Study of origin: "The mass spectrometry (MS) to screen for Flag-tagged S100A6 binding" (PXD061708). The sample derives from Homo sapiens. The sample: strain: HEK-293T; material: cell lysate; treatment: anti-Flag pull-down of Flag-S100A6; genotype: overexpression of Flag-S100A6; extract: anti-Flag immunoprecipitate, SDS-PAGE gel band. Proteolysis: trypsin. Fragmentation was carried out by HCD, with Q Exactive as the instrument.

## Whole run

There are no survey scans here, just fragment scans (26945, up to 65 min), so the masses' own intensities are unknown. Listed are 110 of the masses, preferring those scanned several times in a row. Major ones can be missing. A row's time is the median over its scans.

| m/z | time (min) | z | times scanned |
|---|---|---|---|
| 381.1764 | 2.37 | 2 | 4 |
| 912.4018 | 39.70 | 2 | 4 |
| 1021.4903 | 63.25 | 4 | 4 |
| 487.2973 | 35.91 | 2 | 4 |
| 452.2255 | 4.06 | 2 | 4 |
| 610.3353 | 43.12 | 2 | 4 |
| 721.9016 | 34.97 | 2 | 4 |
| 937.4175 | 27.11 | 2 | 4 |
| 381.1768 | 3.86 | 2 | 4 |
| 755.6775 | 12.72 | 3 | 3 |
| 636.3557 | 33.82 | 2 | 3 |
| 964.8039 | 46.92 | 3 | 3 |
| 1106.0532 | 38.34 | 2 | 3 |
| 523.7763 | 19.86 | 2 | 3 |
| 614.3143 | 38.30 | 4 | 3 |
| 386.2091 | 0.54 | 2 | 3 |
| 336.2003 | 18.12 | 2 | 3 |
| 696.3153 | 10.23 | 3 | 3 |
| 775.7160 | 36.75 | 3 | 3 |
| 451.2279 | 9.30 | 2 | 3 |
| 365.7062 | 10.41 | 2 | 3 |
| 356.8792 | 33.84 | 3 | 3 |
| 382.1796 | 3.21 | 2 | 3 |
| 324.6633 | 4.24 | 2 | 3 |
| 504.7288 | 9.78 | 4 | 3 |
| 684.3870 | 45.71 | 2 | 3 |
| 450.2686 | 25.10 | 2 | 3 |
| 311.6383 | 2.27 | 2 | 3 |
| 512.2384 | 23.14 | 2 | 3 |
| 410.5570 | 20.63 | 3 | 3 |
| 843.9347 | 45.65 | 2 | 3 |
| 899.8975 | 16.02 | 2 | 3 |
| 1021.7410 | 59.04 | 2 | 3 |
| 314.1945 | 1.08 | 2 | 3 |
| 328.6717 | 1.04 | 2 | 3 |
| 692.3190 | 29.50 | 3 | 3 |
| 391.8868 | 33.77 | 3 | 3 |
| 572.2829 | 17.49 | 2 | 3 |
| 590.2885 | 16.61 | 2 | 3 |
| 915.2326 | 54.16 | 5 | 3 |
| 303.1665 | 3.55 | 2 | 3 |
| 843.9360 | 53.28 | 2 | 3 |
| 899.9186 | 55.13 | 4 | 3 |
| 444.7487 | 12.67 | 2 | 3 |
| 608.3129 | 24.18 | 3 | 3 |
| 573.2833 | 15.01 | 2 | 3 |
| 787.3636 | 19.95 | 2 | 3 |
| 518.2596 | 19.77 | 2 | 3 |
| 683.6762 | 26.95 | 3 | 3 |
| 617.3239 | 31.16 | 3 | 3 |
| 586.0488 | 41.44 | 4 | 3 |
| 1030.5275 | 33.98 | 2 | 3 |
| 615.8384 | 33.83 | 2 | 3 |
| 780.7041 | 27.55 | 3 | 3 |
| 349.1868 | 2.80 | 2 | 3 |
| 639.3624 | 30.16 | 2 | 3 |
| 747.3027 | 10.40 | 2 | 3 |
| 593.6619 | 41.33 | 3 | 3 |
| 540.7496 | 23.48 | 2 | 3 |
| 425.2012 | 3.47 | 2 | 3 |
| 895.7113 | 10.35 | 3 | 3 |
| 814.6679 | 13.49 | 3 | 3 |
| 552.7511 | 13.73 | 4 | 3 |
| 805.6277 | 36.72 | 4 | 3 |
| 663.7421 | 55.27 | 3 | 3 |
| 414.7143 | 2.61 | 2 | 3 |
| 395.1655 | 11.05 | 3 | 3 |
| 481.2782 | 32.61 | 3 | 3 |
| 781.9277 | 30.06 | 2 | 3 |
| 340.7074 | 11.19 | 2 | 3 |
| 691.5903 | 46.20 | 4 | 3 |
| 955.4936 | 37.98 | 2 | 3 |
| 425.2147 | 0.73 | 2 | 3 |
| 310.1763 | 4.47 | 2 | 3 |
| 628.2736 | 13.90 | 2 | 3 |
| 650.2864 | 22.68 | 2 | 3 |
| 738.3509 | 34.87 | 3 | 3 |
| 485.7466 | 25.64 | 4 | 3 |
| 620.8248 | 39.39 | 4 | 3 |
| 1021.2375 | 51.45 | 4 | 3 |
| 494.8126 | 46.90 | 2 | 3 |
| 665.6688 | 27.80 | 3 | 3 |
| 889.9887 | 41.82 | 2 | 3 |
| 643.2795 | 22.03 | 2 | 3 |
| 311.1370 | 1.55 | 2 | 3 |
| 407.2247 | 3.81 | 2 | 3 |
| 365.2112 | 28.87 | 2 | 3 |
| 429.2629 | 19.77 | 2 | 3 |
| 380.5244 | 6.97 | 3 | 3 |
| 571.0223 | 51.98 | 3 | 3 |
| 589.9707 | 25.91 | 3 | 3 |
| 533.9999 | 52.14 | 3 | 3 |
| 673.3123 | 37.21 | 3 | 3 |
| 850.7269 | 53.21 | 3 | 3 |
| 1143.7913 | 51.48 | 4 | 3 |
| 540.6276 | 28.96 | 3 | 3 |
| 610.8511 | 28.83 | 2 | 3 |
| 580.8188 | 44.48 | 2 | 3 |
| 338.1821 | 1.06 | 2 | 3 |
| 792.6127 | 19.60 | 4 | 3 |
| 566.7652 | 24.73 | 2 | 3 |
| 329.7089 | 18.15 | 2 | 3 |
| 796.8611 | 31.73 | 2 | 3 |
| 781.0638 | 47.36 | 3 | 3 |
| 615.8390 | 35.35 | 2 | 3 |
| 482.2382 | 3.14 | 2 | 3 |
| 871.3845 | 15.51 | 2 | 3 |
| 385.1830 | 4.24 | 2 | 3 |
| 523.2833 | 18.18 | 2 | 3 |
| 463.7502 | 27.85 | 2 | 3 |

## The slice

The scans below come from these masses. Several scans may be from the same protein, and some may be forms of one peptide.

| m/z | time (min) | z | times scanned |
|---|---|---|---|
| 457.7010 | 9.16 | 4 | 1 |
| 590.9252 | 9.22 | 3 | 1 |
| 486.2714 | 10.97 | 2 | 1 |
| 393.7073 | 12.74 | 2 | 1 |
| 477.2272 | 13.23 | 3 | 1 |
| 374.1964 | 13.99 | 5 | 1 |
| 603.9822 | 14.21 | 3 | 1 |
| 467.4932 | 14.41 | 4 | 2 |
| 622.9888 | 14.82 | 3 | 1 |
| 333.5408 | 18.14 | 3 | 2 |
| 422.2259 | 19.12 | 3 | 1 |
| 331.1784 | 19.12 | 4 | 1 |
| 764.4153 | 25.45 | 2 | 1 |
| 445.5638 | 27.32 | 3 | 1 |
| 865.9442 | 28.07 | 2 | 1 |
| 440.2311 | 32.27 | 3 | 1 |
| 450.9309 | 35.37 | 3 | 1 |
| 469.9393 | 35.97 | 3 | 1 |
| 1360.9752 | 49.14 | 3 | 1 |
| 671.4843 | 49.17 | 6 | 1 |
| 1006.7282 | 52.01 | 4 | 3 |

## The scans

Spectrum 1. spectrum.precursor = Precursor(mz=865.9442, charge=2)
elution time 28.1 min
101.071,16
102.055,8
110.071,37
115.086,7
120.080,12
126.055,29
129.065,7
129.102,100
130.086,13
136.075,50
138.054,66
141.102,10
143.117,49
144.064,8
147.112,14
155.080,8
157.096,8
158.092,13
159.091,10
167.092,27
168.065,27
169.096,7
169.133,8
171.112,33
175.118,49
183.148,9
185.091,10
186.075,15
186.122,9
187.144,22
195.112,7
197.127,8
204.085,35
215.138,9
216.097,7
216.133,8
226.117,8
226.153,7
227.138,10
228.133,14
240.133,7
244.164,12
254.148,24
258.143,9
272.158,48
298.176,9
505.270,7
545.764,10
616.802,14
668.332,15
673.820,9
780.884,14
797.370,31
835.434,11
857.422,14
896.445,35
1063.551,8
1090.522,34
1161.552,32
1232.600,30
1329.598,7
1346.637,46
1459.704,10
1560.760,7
Hits:
1. GITINAAH(cam)VEYSTAAR, 0.90
From: Elongation factor Tu, mitochondrial (TUFM, P49411)
Interpreted peaks:
E immonium	102.055
H immonium	110.071
Y immonium	136.075
a(2)	143.117
y(1)-NH3	158.092
b(2)	171.112
y(1)	175.118
internal-IT-CO	187.144
internal-IT-H2O	197.127
internal-IT	215.138
internal-IN	228.133
a(3)	244.164
b(3)-H2O	254.148
b(3)	272.158
y(5)	505.270
y(9) 2+	545.764
y(11) 2+	616.802
y(6)	668.332
y(12) 2+	673.820
y(14) 2+	780.884
y(7)	797.370
b(8)	835.434
precursor-NH3 2+	857.422
y(8)	896.445
b(10)	1063.551
y(9)	1090.522
y(10)	1161.552
y(11)	1232.600
y(12)-NH3	1329.598
y(12)	1346.637
y(13)	1459.704
y(14)	1560.760

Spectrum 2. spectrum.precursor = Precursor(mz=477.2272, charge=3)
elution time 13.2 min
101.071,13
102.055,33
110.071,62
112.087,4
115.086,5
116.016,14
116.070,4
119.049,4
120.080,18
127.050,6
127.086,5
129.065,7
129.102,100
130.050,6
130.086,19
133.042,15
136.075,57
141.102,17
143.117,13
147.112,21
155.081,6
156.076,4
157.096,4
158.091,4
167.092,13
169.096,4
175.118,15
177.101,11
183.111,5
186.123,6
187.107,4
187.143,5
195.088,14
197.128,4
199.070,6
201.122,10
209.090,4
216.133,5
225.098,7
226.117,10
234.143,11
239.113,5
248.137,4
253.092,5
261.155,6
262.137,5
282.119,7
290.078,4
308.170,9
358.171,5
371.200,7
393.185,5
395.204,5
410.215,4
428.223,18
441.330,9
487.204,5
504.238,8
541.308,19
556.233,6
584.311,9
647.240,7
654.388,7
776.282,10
Hits:
1. (cam)-KGDEC(cam)ELLGHSK, 0.60
2. KGD(cam)EC(cam)ELLGHSK, 0.10
3. K(cam)GDEC(cam)ELLGHSK, 0.05
4. something unlisted, 0.25
From: Elongation factor Tu, mitochondrial (TUFM, P49411), if the peptide is right
Interpreted peaks (top candidate):
E immonium	102.055
H immonium	110.071
y(1)-H2O	129.102
y(1)-NH3	130.086
C(cam) immonium	133.042
y(1)	147.112
y(3)-H2O 2+	177.101
b(1)	186.123
y(2)-H2O	216.133
b(2)-NH3	226.117
y(2)	234.143
internal-GHS	282.119
internal-LGH	308.170
b(3)	358.171
y(3)	371.200
internal-LGHS	395.204
y(4)-H2O	410.215
y(4)	428.223
y(5)	541.308
b(5)	647.240
y(6)	654.388
b(6)	776.282

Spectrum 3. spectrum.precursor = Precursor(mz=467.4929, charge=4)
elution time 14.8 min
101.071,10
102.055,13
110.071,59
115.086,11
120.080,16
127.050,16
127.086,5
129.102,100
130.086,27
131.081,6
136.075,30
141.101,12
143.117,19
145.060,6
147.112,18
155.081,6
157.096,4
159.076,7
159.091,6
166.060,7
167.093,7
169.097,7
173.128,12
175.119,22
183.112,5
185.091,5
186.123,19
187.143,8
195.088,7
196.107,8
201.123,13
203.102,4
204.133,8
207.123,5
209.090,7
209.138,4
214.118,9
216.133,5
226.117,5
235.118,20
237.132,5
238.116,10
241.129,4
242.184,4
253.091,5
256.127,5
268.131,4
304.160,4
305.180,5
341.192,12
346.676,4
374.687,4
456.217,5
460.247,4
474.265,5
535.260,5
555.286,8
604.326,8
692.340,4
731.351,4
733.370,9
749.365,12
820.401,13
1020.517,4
Hits:
1. (cam)-DKPHVNVGTIGHVDHGK, 0.45
2. DKPH(cam)VNVGTIGHVDHGK, 0.25
3. something unlisted, 0.30
From: Elongation factor Tu, mitochondrial (TUFM, P49411), if the peptide is right
Interpreted peaks (top candidate):
H immonium	110.071
y(1)-H2O	129.102
y(1)-NH3	130.086
a(1)	145.060
y(1)	147.112
y(2)-H2O	186.123
y(2)	204.133
b(4) 2+	268.131
y(3)	341.192
y(6) 2+	346.676
b(6) 2+	374.687
y(4)	456.217
b(4)	535.260
y(5)	555.286
y(6)	692.340
y(7)	749.365
y(10)	1020.517

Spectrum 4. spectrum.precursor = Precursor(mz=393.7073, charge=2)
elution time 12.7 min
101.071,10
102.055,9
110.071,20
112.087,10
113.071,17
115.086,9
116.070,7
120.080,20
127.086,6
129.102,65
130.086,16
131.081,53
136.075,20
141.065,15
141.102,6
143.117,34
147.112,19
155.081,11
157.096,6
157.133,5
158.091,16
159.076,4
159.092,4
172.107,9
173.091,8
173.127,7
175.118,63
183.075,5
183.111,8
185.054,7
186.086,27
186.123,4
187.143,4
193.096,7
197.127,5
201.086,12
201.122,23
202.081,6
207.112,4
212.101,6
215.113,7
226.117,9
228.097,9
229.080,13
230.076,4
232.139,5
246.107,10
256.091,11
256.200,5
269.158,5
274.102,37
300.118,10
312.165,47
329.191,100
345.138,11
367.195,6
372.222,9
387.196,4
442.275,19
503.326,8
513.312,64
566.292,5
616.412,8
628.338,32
Hits:
1. (cam)-TDAIPGR, 0.90
From: Cytochrome c oxidase subunit 2 (MT-CO2, P00403)
Interpreted peaks:
R-NH3 immonium	112.087
internal-PG-CO	127.086
a(1)	131.081
internal-PG	155.081
y(1)-NH3	158.091
b(1)	159.076
y(1)	175.118
y(2)-NH3	215.113
y(2)	232.139
a(2)	246.107
b(2)-H2O	256.091
b(2)	274.102
y(3)-NH3	312.165
y(3)	329.191
b(3)	345.138
y(4)	442.275
y(5)	513.312
y(6)	628.338

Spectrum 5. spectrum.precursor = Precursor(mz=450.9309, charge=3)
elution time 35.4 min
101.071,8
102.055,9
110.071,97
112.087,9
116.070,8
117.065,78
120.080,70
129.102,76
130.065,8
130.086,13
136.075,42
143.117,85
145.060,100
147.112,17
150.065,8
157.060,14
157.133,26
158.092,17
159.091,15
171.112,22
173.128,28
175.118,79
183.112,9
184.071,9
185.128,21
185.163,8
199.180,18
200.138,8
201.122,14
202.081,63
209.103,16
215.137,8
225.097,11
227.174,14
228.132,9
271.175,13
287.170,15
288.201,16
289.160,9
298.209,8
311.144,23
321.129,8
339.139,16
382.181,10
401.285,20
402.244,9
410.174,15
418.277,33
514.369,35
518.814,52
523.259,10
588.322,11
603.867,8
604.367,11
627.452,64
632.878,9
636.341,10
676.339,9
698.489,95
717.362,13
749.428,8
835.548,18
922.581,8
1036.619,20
Hits:
1. SGGLGGSHALLLLR, 0.99
From: Leucine-rich PPR motif-containing protein, mitochondrial (LRPPRC, P42704)
Interpreted peaks:
H immonium	110.071
R-NH3 immonium	112.087
a(2)	117.065
internal-GL-CO	143.117
b(2)	145.060
internal-AL-CO	157.133
y(1)-NH3	158.092
internal-GL	171.112
y(1)	175.118
b(3)-H2O	184.071
internal-AL	185.128
internal-LL-CO	199.180
b(3)	202.081
internal-HA	209.103
internal-SH	225.097
internal-LL	227.174
internal-GGL	228.132
y(2)-NH3	271.175
y(2)	288.201
internal-ALL	298.209
internal-GGSH	339.139
y(3)	401.285
y(7) 2+	418.277
y(4)	514.369
y(10) 2+	518.814
y(12) 2+	603.867
y(12) 2+ isotope	604.367
y(5)	627.452
y(6)	698.489
y(7)	835.548
y(8)	922.581
y(10)	1036.619

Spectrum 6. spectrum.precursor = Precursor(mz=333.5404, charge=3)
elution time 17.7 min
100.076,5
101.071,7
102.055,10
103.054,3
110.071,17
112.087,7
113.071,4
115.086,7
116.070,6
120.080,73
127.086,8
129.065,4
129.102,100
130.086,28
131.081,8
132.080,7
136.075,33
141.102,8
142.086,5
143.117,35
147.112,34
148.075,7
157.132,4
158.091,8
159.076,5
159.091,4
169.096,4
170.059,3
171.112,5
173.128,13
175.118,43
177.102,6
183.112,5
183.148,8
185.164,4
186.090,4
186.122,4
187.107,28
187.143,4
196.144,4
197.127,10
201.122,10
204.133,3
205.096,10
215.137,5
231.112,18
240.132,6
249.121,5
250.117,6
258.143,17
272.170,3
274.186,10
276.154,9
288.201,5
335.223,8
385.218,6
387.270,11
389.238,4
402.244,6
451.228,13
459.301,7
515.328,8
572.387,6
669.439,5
Hits:
1. KLWLSVPR, 0.45
2. KEPKNLLR at M+1, 0.10
3. something unlisted, 0.45
From: Isoform F of tRNA (cytosine(38)-C(5))-methyltransferase (TRDMT1, O14717-6), if the peptide is right
Interpreted peaks (top candidate):
R-NH3 immonium	112.087
y(1)-NH3	158.091
W immonium	159.091
y(1)	175.118
y(3) 2+	186.122
y(2)	272.170

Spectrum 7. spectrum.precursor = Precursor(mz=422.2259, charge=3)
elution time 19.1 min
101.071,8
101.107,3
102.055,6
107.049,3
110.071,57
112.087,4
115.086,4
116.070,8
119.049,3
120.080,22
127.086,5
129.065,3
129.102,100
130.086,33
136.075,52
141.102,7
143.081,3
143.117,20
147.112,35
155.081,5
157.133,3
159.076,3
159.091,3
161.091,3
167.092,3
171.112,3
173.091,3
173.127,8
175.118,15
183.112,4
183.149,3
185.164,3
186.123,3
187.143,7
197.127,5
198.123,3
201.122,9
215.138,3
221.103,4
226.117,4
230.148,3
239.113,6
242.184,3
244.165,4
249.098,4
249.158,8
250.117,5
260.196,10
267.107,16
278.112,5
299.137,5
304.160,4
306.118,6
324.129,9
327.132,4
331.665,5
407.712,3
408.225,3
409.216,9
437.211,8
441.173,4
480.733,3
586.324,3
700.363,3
Hits:
1. HEGLKNYYLK, 0.99
Interpreted peaks:
K immonium	101.107
E immonium	102.055
H immonium	110.071
y(1)-H2O	129.102
y(1)-NH3	130.086
Y immonium	136.075
internal-GL-CO	143.117
y(1)	147.112
internal-GL	171.112
a(2)	239.113
y(2)-H2O	242.184
b(2)-H2O	249.098
internal-NY-CO	250.117
y(2)	260.196
b(2)	267.107
internal-NY	278.112
internal-YY-CO	299.137
b(3)-H2O	306.118
b(3)	324.129
internal-YY	327.132
b(6)-NH3 2+	331.665
a(4)	409.216
b(4)	437.211
internal-NYY	441.173
y(4)	586.324
y(5)	700.363

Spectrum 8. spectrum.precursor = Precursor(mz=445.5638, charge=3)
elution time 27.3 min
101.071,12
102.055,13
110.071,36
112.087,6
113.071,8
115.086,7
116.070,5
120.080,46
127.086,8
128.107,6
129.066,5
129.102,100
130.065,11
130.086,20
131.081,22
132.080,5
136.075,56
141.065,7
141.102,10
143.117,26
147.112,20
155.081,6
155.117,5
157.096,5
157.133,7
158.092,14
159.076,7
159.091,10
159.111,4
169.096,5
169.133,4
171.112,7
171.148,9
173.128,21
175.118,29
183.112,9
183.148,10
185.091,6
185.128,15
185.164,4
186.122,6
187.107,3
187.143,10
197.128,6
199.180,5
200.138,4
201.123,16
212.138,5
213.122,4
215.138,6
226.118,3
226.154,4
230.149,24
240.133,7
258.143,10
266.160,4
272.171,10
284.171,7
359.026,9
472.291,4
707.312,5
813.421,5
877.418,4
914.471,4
Hits:
1. (cam)-TVVTGIEM(ox)FHK, 0.70
2. something unlisted, 0.30
From: Elongation factor Tu, mitochondrial (TUFM, P49411), if the peptide is right
Interpreted peaks:
E immonium	102.055
H immonium	110.071
F immonium	120.080
y(1)-H2O	129.102
y(1)-NH3	130.086
a(1)	131.081
y(1)	147.112
b(1)	159.076
a(2)	230.149
b(2)-H2O	240.133
b(2)	258.143
y(2)-H2O	266.160
y(2)	284.171
y(5)	707.312
y(7)-CH4SO	813.421
y(7)	877.418
y(8)-CH4SO	914.471

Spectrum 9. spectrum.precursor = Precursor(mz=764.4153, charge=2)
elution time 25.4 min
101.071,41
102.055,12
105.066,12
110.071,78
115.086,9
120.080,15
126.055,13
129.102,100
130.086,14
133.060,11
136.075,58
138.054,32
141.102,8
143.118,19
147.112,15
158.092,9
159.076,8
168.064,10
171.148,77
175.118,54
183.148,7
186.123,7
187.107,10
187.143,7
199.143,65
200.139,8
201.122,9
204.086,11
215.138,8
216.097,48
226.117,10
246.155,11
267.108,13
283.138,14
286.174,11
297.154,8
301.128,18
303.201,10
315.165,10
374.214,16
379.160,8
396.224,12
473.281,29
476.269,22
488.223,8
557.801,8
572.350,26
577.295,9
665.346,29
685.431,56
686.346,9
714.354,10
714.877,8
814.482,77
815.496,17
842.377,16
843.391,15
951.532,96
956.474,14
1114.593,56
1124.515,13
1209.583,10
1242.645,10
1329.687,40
Hits:
1. VVSQYHELVVQAR, 0.99
From: MICOS complex subunit MIC60 (IMMT, Q16891)
Interpreted peaks:
Q immonium	101.071
E immonium	102.055
H immonium	110.071
Y immonium	136.075
y(1)-NH3	158.092
a(2)	171.148
y(1)	175.118
internal-VS	187.107
b(2)	199.143
internal-SQ	216.097
y(2)	246.155
internal-HE	267.108
b(3)	286.174
internal-VSQ-H2O	297.154
internal-YH	301.128
internal-VSQ	315.165
y(3)	374.214
internal-SQY	379.160
b(4)-H2O	396.224
y(4)	473.281
y(8) 2+	476.269
y(9) 2+	557.801
y(5)	572.350
b(5)	577.295
y(11) 2+	665.346
y(6)	685.431
b(6)	714.354
y(12) 2+	714.877
b(7)	843.391
y(8)	951.532
b(8)	956.474
y(9)	1114.593
y(10)	1242.645
y(11)	1329.687

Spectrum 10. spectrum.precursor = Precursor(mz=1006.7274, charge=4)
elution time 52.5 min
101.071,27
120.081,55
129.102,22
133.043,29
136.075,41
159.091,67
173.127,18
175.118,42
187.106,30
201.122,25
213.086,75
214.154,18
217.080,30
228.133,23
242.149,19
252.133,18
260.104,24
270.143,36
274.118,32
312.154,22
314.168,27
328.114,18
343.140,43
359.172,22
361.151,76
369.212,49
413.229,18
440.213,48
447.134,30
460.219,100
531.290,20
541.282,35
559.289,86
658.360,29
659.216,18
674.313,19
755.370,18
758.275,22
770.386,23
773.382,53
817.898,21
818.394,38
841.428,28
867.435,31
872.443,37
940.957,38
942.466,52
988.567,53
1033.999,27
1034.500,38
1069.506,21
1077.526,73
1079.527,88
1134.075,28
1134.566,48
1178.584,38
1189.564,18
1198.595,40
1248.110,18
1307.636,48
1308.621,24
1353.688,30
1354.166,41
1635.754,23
Hits:
1. VTC(cam)VVVDVSEDDPDVQISWFVNNVEVHTAQTQTHR, 0.99
Interpreted peaks:
Q immonium	101.071
F immonium	120.081
C(cam) immonium	133.043
W immonium	159.091
a(2)	173.127
y(1)	175.118
internal-VS	187.106
b(2)	201.122
internal-DP	213.086
internal-QI-CO	214.154
internal-SE	217.080
internal-VQ	228.133
internal-QI	242.149
internal-C(cam)V	260.104
internal-SW	274.118
internal-PDV	312.154
internal-VVD	314.168
internal-DDP	328.114
b(3)-H2O	343.140
internal-C(cam)VV	359.172
b(3)	361.151
y(3)	413.229
internal-PDVQ	440.213
internal-SEDD	447.134
b(4)	460.219
a(5)	531.290
y(4)	541.282
b(5)	559.289
b(6)	658.360
b(7)-H2O	755.370
y(6)	770.386
b(7)	773.382
y(14) 2+	817.898
y(14) 2+ isotope	818.394
y(7)	841.428
y(15) 2+	867.435
b(8)	872.443
y(16) 2+	940.957
y(8)	942.466
y(17) 2+	1033.999
y(17) 2+ isotope	1034.500
y(18) 2+	1077.526
y(9)	1079.527
y(19) 2+	1134.075
y(10)	1178.584
y(20)-NH3 2+	1189.564
y(11)	1307.636
y(23) 2+	1353.688

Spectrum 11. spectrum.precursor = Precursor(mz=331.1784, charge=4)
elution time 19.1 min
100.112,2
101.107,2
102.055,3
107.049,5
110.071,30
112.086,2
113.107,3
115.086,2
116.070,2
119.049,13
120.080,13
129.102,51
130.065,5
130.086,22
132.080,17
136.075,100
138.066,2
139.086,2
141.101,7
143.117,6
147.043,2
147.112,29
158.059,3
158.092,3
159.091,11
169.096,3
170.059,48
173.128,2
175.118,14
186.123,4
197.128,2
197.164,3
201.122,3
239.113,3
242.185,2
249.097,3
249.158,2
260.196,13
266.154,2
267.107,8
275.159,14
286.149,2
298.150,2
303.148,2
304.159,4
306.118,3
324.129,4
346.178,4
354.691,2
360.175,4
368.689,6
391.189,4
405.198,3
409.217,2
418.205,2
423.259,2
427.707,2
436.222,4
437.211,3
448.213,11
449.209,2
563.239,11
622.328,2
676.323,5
Relative to scan 7, this peptide measures about 57.03 Da heavier. Recurring here: that scan's b(2), b(3), b(4), y(1) and y(2).
Hits:
1. HEGLK(cam)NYYLK, 0.85
2. something unlisted, 0.15
Interpreted peaks:
K immonium	101.107
E immonium	102.055
H immonium	110.071
y(1)-H2O	129.102
y(1)-NH3	130.086
Y immonium	136.075
y(1)	147.112
a(2)	239.113
y(2)-H2O	242.185
b(2)-H2O	249.097
y(2)	260.196
b(2)	267.107
b(3)-H2O	306.118
b(3)	324.129
b(6)-NH3 2+	360.175
b(6) 2+	368.689
a(4)	409.217
y(3)	423.259
b(4)	437.211
b(5)	622.328

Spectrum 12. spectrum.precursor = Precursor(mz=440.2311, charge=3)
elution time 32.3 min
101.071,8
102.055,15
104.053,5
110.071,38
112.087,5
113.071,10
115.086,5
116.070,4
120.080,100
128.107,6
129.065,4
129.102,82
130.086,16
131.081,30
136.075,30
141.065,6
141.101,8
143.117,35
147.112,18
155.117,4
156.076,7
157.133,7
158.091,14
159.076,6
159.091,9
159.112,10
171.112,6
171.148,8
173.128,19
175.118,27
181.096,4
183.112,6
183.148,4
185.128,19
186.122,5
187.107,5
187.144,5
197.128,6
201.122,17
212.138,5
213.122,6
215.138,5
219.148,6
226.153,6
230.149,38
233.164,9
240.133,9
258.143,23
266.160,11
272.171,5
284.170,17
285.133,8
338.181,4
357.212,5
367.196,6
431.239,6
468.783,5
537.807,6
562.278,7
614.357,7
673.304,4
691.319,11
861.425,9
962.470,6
Hits:
1. (cam)-TVVTGIEMFHK, 0.85
2. something unlisted, 0.15
From: Elongation factor Tu, mitochondrial (TUFM, P49411)
Interpreted peaks:
E immonium	102.055
M immonium	104.053
H immonium	110.071
F immonium	120.080
y(1)-H2O	129.102
y(1)-NH3	130.086
a(1)	131.081
internal-GI-CO	143.117
y(1)	147.112
b(1)	159.076
internal-GI	171.112
internal-VT-CO	173.128
internal-VT-H2O	183.112
internal-VT	201.122
a(2)	230.149
b(2)-H2O	240.133
b(2)	258.143
y(2)-H2O	266.160
y(2)	284.170
internal-FH	285.133
b(3)	357.212
y(3)	431.239
y(4)	562.278
y(5)-H2O	673.304
y(5)	691.319
y(7)	861.425
y(8)	962.470

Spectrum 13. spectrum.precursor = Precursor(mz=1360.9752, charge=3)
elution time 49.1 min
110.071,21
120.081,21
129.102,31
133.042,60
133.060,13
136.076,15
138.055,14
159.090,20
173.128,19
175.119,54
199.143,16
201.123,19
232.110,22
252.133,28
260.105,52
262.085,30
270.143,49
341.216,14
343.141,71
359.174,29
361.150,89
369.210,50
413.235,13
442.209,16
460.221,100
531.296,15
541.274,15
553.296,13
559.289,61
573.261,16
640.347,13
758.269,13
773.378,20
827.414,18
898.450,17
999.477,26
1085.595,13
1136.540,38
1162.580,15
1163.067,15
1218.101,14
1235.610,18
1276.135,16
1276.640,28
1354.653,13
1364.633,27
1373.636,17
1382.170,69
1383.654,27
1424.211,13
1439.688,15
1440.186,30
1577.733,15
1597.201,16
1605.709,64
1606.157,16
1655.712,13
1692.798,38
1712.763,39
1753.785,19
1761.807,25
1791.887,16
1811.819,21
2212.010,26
Hits:
1. VTC(cam)VVVDVSEDDPDVQISWFVNNVEVHTAQTQTH(cam)R, 0.35
2. something unlisted, 0.65
Interpreted peaks:
H immonium	110.071
F immonium	120.081
C(cam) immonium	133.042
W immonium	159.090
a(2)	173.128
y(1)	175.119
internal-VV	199.143
b(2)	201.123
internal-C(cam)V-CO	232.110
internal-C(cam)V	260.105
internal-TC(cam)	262.085
internal-VQI	341.216
b(3)-H2O	343.141
internal-C(cam)VV	359.174
b(3)	361.150
internal-VVVD	413.235
b(4)-H2O	442.209
b(4)	460.221
a(5)	531.296
b(5)-H2O	541.274
internal-PDVQI	553.296
b(5)	559.289
b(6)-H2O	640.347
b(7)	773.378
y(6)	827.414
y(7)	898.450
y(8)	999.477
y(9)	1136.540
y(19) 2+	1162.580
y(20)-NH3 2+	1218.101
y(10)	1235.610
y(21) 2+	1276.135
y(21) 2+ isotope	1276.640
y(11)	1364.633
y(23)-NH3 2+	1373.636
y(23) 2+	1382.170
y(24) 2+	1439.688
y(24) 2+ isotope	1440.186
y(30) 2+	1761.807

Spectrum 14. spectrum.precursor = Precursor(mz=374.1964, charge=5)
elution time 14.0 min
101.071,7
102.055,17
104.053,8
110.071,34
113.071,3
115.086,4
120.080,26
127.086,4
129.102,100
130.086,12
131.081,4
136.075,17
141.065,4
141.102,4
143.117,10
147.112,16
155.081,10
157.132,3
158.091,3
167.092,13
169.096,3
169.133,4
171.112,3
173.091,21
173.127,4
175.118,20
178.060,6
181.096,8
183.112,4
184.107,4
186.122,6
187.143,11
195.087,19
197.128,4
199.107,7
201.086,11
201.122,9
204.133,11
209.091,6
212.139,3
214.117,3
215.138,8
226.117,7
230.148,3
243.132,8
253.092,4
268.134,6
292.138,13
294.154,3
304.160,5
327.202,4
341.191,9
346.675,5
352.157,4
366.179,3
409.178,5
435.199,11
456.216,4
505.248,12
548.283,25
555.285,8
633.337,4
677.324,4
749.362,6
Hits:
1. (cam)-DKPHVNVGTIGHVDHGK, 0.45
2. DKPH(cam)VNVGTIGHVDHGK, 0.20
3. something unlisted, 0.35
From: Elongation factor Tu, mitochondrial (TUFM, P49411), if the peptide is right
Interpreted peaks (top candidate):
H immonium	110.071
y(1)-H2O	129.102
y(1)-NH3	130.086
y(1)	147.112
y(2)-H2O	186.122
y(2)	204.133
b(4) 2+	268.134
y(3)	341.191
y(6) 2+	346.675
b(6)-NH3 2+	366.179
y(4)	456.216
y(5)	555.285
y(7)	749.362

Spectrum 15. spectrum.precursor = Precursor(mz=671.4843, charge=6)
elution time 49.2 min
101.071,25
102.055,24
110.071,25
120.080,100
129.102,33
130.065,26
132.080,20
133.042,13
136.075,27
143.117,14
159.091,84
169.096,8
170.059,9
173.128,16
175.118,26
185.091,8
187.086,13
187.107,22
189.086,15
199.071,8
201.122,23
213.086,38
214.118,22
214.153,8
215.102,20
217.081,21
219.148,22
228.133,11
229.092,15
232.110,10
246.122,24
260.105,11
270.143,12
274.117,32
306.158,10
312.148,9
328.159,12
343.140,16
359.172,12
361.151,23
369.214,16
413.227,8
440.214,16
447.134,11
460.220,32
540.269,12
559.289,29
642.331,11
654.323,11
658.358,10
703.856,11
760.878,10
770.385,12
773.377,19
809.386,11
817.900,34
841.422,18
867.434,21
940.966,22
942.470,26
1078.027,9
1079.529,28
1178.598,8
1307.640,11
The same neutral mass as scan 10, in a different charge state, but 3 min earlier. The peaks in common include scan 10's y(7), y(8), y(9), y(10), y(11), y(14) 2+, y(15) 2+ and y(16) 2+.
Hits:
1. VTC(cam)VVVDVSEDDPDVQISWFVNNVEVHTAQTQTHR, 0.90
Interpreted peaks:
Q immonium	101.071
E immonium	102.055
H immonium	110.071
F immonium	120.080
C(cam) immonium	133.042
W immonium	159.091
internal-VS-H2O	169.096
a(2)	173.128
y(1)	175.118
internal-DP-CO	185.091
internal-VS	187.107
internal-SE-CO	189.086
internal-SE-H2O	199.071
b(2)	201.122
internal-DP	213.086
internal-VN	214.118
internal-VD	215.102
internal-SE	217.081
internal-VQ	228.133
internal-NN	229.092
internal-C(cam)V-CO	232.110
internal-SW-CO	246.122
internal-C(cam)V	260.105
internal-SW	274.117
internal-VNN	328.159
b(3)-H2O	343.140
internal-C(cam)VV	359.172
b(3)	361.151
y(3)	413.227
internal-PDVQ	440.214
internal-SEDD	447.134
b(4)	460.220
y(9) 2+	540.269
b(5)	559.289
y(5)	642.331
y(11) 2+	654.323
b(6)	658.358
y(12) 2+	703.856
y(13) 2+	760.878
y(6)	770.385
b(7)	773.377
y(14)-NH3 2+	809.386
y(14) 2+	817.900
y(7)	841.422
y(15) 2+	867.434
y(16) 2+	940.966
y(8)	942.470
y(9)	1079.529
y(10)	1178.598
y(11)	1307.640

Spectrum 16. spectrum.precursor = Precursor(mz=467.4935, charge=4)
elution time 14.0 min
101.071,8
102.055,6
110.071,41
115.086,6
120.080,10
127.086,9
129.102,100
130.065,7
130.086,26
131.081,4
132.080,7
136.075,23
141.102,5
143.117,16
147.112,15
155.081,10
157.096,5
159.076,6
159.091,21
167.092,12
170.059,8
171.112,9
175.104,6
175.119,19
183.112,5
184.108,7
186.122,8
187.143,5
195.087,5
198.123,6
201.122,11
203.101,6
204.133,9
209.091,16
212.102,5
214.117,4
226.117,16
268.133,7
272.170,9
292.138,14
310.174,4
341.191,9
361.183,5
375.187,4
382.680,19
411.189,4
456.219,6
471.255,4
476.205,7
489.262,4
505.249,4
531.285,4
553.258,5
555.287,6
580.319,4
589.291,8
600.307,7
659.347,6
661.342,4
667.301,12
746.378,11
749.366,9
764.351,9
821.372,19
Hits:
1. (cam)-DKPHVNVGTIGHVDHGK, 0.20
2. DKPH(cam)VNVGTIGHVDHGK, 0.15
3. something unlisted, 0.65
From: Elongation factor Tu, mitochondrial (TUFM, P49411), if the peptide is right
Interpreted peaks (top candidate):
H immonium	110.071
y(1)-H2O	129.102
y(1)-NH3	130.086
y(1)	147.112
y(2)-H2O	186.122
y(2)	204.133
b(4) 2+	268.133
y(3)	341.191
y(7) 2+	375.187
y(4)	456.219
b(13) 3+	471.255
y(5)	555.287
y(7)	749.366

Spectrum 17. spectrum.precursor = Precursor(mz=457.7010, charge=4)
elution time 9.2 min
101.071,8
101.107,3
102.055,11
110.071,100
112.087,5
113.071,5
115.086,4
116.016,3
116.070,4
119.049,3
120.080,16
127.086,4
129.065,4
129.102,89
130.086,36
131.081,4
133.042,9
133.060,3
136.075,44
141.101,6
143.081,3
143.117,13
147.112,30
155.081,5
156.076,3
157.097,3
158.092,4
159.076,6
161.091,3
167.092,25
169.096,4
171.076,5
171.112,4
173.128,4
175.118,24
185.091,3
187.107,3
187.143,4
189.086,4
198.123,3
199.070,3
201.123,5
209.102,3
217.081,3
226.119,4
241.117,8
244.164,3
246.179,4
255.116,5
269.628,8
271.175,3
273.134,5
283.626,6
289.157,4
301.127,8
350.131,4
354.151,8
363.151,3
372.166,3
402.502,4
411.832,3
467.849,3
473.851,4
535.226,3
Hits:
1. HYAHTDC(cam)PGH(cam)ADYVK, 0.20
2. HYAHTDC(cam)PGHAD(cam)YVK, 0.05
3. something unlisted, 0.75
From: Elongation factor Tu, mitochondrial (TUFM, P49411), if the peptide is right
Interpreted peaks (top candidate):
K immonium	101.107
H immonium	110.071
internal-PG-CO	127.086
y(1)-H2O	129.102
y(1)-NH3	130.086
C(cam) immonium	133.042
Y immonium	136.075
y(1)	147.112
internal-PG	155.081
internal-TD-CO	189.086
internal-TD-H2O	199.070
internal-AH	209.102
internal-TD	217.081
y(2)	246.179
b(4) 2+	255.116
a(2)	273.134
b(2)	301.127
internal-ADY	350.131
b(3)-H2O	354.151
b(6) 2+	363.151
b(3)	372.166
b(10) 3+	411.832
b(12) 3+	473.851
internal-PGH(cam)AD	535.226

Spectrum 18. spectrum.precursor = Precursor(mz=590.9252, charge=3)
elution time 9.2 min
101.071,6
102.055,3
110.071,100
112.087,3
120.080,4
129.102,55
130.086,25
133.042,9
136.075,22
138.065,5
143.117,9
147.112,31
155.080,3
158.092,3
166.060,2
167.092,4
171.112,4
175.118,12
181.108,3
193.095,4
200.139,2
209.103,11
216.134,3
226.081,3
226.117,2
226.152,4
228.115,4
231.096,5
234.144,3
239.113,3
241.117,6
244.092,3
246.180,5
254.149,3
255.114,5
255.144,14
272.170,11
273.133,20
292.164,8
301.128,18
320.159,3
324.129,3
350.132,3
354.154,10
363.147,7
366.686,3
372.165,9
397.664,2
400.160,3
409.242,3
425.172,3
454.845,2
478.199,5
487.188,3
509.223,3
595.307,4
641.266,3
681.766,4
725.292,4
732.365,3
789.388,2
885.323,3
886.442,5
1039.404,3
Hits:
1. HYAHTDC(cam)PGHADYVK, 0.99
From: Elongation factor Tu, mitochondrial (TUFM, P49411)
Interpreted peaks:
H immonium	110.071
y(1)-H2O	129.102
y(1)-NH3	130.086
C(cam) immonium	133.042
Y immonium	136.075
y(1)	147.112
internal-PG	155.080
internal-AH-CO	181.108
internal-AH	209.103
internal-HT	239.113
y(2)	246.180
b(4) 2+	255.114
a(2)	273.133
b(2)	301.128
internal-HAD	324.129
internal-ADY	350.132
b(3)-H2O	354.154
b(6) 2+	363.147
y(6) 2+	366.686
b(3)	372.165
y(3)	409.242
internal-PGHAD	478.199
internal-HADY	487.188
b(4)	509.223
y(5)	595.307
internal-PGHADY	641.266
b(12) 2+	681.766
b(6)	725.292
y(6)	732.365
y(7)	789.388
b(7)	885.323
y(8)	886.442
b(9)	1039.404

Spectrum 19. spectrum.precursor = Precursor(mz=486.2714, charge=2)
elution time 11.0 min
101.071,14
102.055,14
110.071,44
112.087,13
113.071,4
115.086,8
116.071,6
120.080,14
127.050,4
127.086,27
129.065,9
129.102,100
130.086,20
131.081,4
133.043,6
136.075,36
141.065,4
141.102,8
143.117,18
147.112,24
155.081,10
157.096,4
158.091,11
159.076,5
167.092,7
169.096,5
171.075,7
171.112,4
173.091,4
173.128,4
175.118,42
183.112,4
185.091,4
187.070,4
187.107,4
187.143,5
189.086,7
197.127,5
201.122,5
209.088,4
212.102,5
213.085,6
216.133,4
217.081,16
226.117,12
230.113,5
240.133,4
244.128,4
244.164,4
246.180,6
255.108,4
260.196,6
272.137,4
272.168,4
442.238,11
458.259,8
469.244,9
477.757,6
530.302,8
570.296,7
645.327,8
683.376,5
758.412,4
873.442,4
Hits:
1. (cam)-RIDQLNR, 0.70
2. something unlisted, 0.30
From: MICOS complex subunit MIC60 (IMMT, Q16891), if the peptide is right
Interpreted peaks:
Q immonium	101.071
R-NH3 immonium	112.087
y(1)-NH3	158.091
y(1)	175.118
y(2)-NH3	272.137
b(3)	442.238
precursor-NH3 2+	477.757
y(4)	530.302
b(4)	570.296
y(5)	645.327
b(5)	683.376
y(6)	758.412

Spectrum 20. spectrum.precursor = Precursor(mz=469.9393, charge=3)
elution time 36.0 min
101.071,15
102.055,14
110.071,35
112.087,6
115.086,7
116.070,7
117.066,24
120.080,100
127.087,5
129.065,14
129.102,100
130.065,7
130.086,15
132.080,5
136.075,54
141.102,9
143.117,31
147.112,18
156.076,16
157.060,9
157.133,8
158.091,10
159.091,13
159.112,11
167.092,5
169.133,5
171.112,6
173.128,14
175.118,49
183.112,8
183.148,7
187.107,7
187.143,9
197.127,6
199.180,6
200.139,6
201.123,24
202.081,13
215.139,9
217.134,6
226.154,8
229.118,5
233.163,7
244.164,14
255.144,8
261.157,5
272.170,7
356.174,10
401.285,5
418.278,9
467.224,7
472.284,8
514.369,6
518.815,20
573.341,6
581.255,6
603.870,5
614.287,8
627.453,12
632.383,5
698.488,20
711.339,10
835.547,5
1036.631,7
Compared with scan 5, the neutral mass is about 57.03 Da heavier. The peaks in common include scan 5's y(4), y(5), y(6), y(7), y(7) 2+, y(10), y(10) 2+ and y(12) 2+. Shifted by that mass: that scan's b(2) to 202.081.
Hits:
1. (cam)-SGGLGGSHALLLLR, 0.55
2. something unlisted, 0.45
From: Leucine-rich PPR motif-containing protein, mitochondrial (LRPPRC, P42704), if the peptide is right
Interpreted peaks:
H immonium	110.071
R-NH3 immonium	112.087
a(1)	117.066
y(1)-NH3	158.091
y(1)	175.118
b(2)	202.081
y(3)	401.285
y(7) 2+	418.278
y(4)	514.369
y(10) 2+	518.815
y(12) 2+	603.870
y(5)	627.453
y(13) 2+	632.383
y(6)	698.488
y(7)	835.547
y(10)	1036.631

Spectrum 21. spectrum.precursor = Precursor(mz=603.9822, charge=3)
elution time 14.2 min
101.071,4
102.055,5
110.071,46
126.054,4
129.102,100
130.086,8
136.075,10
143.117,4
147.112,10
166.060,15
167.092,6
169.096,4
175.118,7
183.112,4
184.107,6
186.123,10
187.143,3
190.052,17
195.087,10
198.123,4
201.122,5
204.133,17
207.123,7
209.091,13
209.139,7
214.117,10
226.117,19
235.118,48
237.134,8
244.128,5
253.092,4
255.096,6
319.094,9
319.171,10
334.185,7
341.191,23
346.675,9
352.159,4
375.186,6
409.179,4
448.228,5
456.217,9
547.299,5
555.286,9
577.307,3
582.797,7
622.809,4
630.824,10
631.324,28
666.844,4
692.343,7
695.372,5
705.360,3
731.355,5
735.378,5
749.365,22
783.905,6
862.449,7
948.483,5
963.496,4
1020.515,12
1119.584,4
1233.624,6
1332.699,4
Hits:
1. DKPHVNVGTIGHVDHGK, 0.99
From: Elongation factor Tu, mitochondrial (TUFM, P49411)
Interpreted peaks:
H immonium	110.071
y(1)-H2O	129.102
y(1)-NH3	130.086
y(1)	147.112
y(2)-H2O	186.123
y(2)	204.133
b(2)-H2O	226.117
b(2)	244.128
internal-PHV	334.185
y(3)	341.191
y(6) 2+	346.675
internal-HVD	352.159
y(7) 2+	375.186
internal-GHVD	409.179
internal-PHVN	448.228
y(4)	456.217
internal-PHVNV	547.299
y(5)	555.286
b(5)	577.307
y(13) 2+	666.844
y(6)	692.343
y(7)-H2O	731.355
b(14) 2+	735.378
y(7)	749.365
y(15) 2+	783.905
y(8)	862.449
b(9)	948.483
y(9)	963.496
y(10)	1020.515
y(11)	1119.584
y(12)	1233.624
y(13)	1332.699

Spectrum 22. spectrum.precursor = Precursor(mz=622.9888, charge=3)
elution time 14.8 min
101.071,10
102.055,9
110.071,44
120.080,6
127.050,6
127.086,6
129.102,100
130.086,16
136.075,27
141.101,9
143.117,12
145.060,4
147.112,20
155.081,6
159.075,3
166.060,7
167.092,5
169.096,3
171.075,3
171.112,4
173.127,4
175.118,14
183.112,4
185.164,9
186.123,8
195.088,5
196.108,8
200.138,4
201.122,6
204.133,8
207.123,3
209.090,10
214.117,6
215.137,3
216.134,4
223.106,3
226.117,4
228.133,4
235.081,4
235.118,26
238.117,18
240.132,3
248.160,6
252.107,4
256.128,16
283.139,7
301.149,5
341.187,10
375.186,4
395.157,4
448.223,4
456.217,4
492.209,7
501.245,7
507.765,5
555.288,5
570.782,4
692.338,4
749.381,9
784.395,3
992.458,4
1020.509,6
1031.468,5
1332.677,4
Relative to scan 21, this peptide measures about 57.02 Da heavier. The peaks in common include scan 21's y(3), y(4), y(5), y(6), y(7), y(7) 2+, y(10) and y(13). Moved by the same mass: scan 21's b(2) to 301.149.
Hits:
1. (cam)-DKPHVNVGTIGHVDHGK, 0.50
2. D(cam)KPHVNVGTIGHVDHGK, 0.10
3. DK(cam)PHVNVGTIGHVDHGK, 0.05
4. something unlisted, 0.35
From: Elongation factor Tu, mitochondrial (TUFM, P49411), if the peptide is right
Interpreted peaks (top candidate):
H immonium	110.071
y(1)-H2O	129.102
y(1)-NH3	130.086
a(1)	145.060
y(1)	147.112
y(2)-H2O	186.123
y(2)	204.133
b(2)-H2O	283.139
b(2)	301.149
y(3)	341.187
y(7) 2+	375.186
y(4)	456.217
y(5)	555.288
y(6)	692.338
y(7)	749.381
y(10)	1020.509
y(13)	1332.677

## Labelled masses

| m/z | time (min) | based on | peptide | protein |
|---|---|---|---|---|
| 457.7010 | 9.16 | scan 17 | HYAHTDC(cam)PGH(cam)ADYVK (only a guess) | TUFM, if the peptide is right |
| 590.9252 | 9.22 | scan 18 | HYAHTDC(cam)PGHADYVK | TUFM |
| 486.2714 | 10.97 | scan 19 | (cam)-RIDQLNR (uncertain) | IMMT, if the peptide is right |
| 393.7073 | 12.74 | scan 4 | (cam)-TDAIPGR | MT-CO2 |
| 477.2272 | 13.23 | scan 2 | (cam)-KGDEC(cam)ELLGHSK (uncertain) | TUFM, if the peptide is right |
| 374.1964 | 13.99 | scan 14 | (cam)-DKPHVNVGTIGHVDHGK (only a guess) | TUFM, if the peptide is right |
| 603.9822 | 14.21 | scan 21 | DKPHVNVGTIGHVDHGK | TUFM |
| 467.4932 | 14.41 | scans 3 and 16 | (cam)-DKPHVNVGTIGHVDHGK (only a guess) | TUFM, if the peptide is right |
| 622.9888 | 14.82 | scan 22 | (cam)-DKPHVNVGTIGHVDHGK (uncertain) | TUFM, if the peptide is right |
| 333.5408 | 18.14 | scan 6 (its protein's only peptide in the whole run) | KLWLSVPR (only a guess) | TRDMT1, if the peptide is right (rests on one peptide) |
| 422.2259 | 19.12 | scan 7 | HEGLKNYYLK | - |
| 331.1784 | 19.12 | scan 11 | HEGLK(cam)NYYLK | - |
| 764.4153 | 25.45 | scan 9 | VVSQYHELVVQAR | IMMT |
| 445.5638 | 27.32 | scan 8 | (cam)-TVVTGIEM(ox)FHK (uncertain) | TUFM, if the peptide is right |
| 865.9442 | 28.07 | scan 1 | GITINAAH(cam)VEYSTAAR | TUFM |
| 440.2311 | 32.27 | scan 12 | (cam)-TVVTGIEMFHK | TUFM |
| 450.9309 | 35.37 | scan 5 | SGGLGGSHALLLLR | LRPPRC |
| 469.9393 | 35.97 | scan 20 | (cam)-SGGLGGSHALLLLR (uncertain) | LRPPRC, if the peptide is right |
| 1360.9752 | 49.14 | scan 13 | VTC(cam)VVVDVSEDDPDVQISWFVNNVEVHTAQTQTH(cam)R (only a guess) | - |
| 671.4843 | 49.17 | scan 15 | VTC(cam)VVVDVSEDDPDVQISWFVNNVEVHTAQTQTHR | - |
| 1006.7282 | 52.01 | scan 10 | VTC(cam)VVVDVSEDDPDVQISWFVNNVEVHTAQTQTHR | - |

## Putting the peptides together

- Scans 1, 12, 18 and 21: 4 peptides of Elongation factor Tu, mitochondrial (TUFM, P49411). These scans cover residues 57-73, 108-138 and 304-314 of its 455 residues. Scans 2, 3, 8, 14, 16, 17 and 22 may belong here too.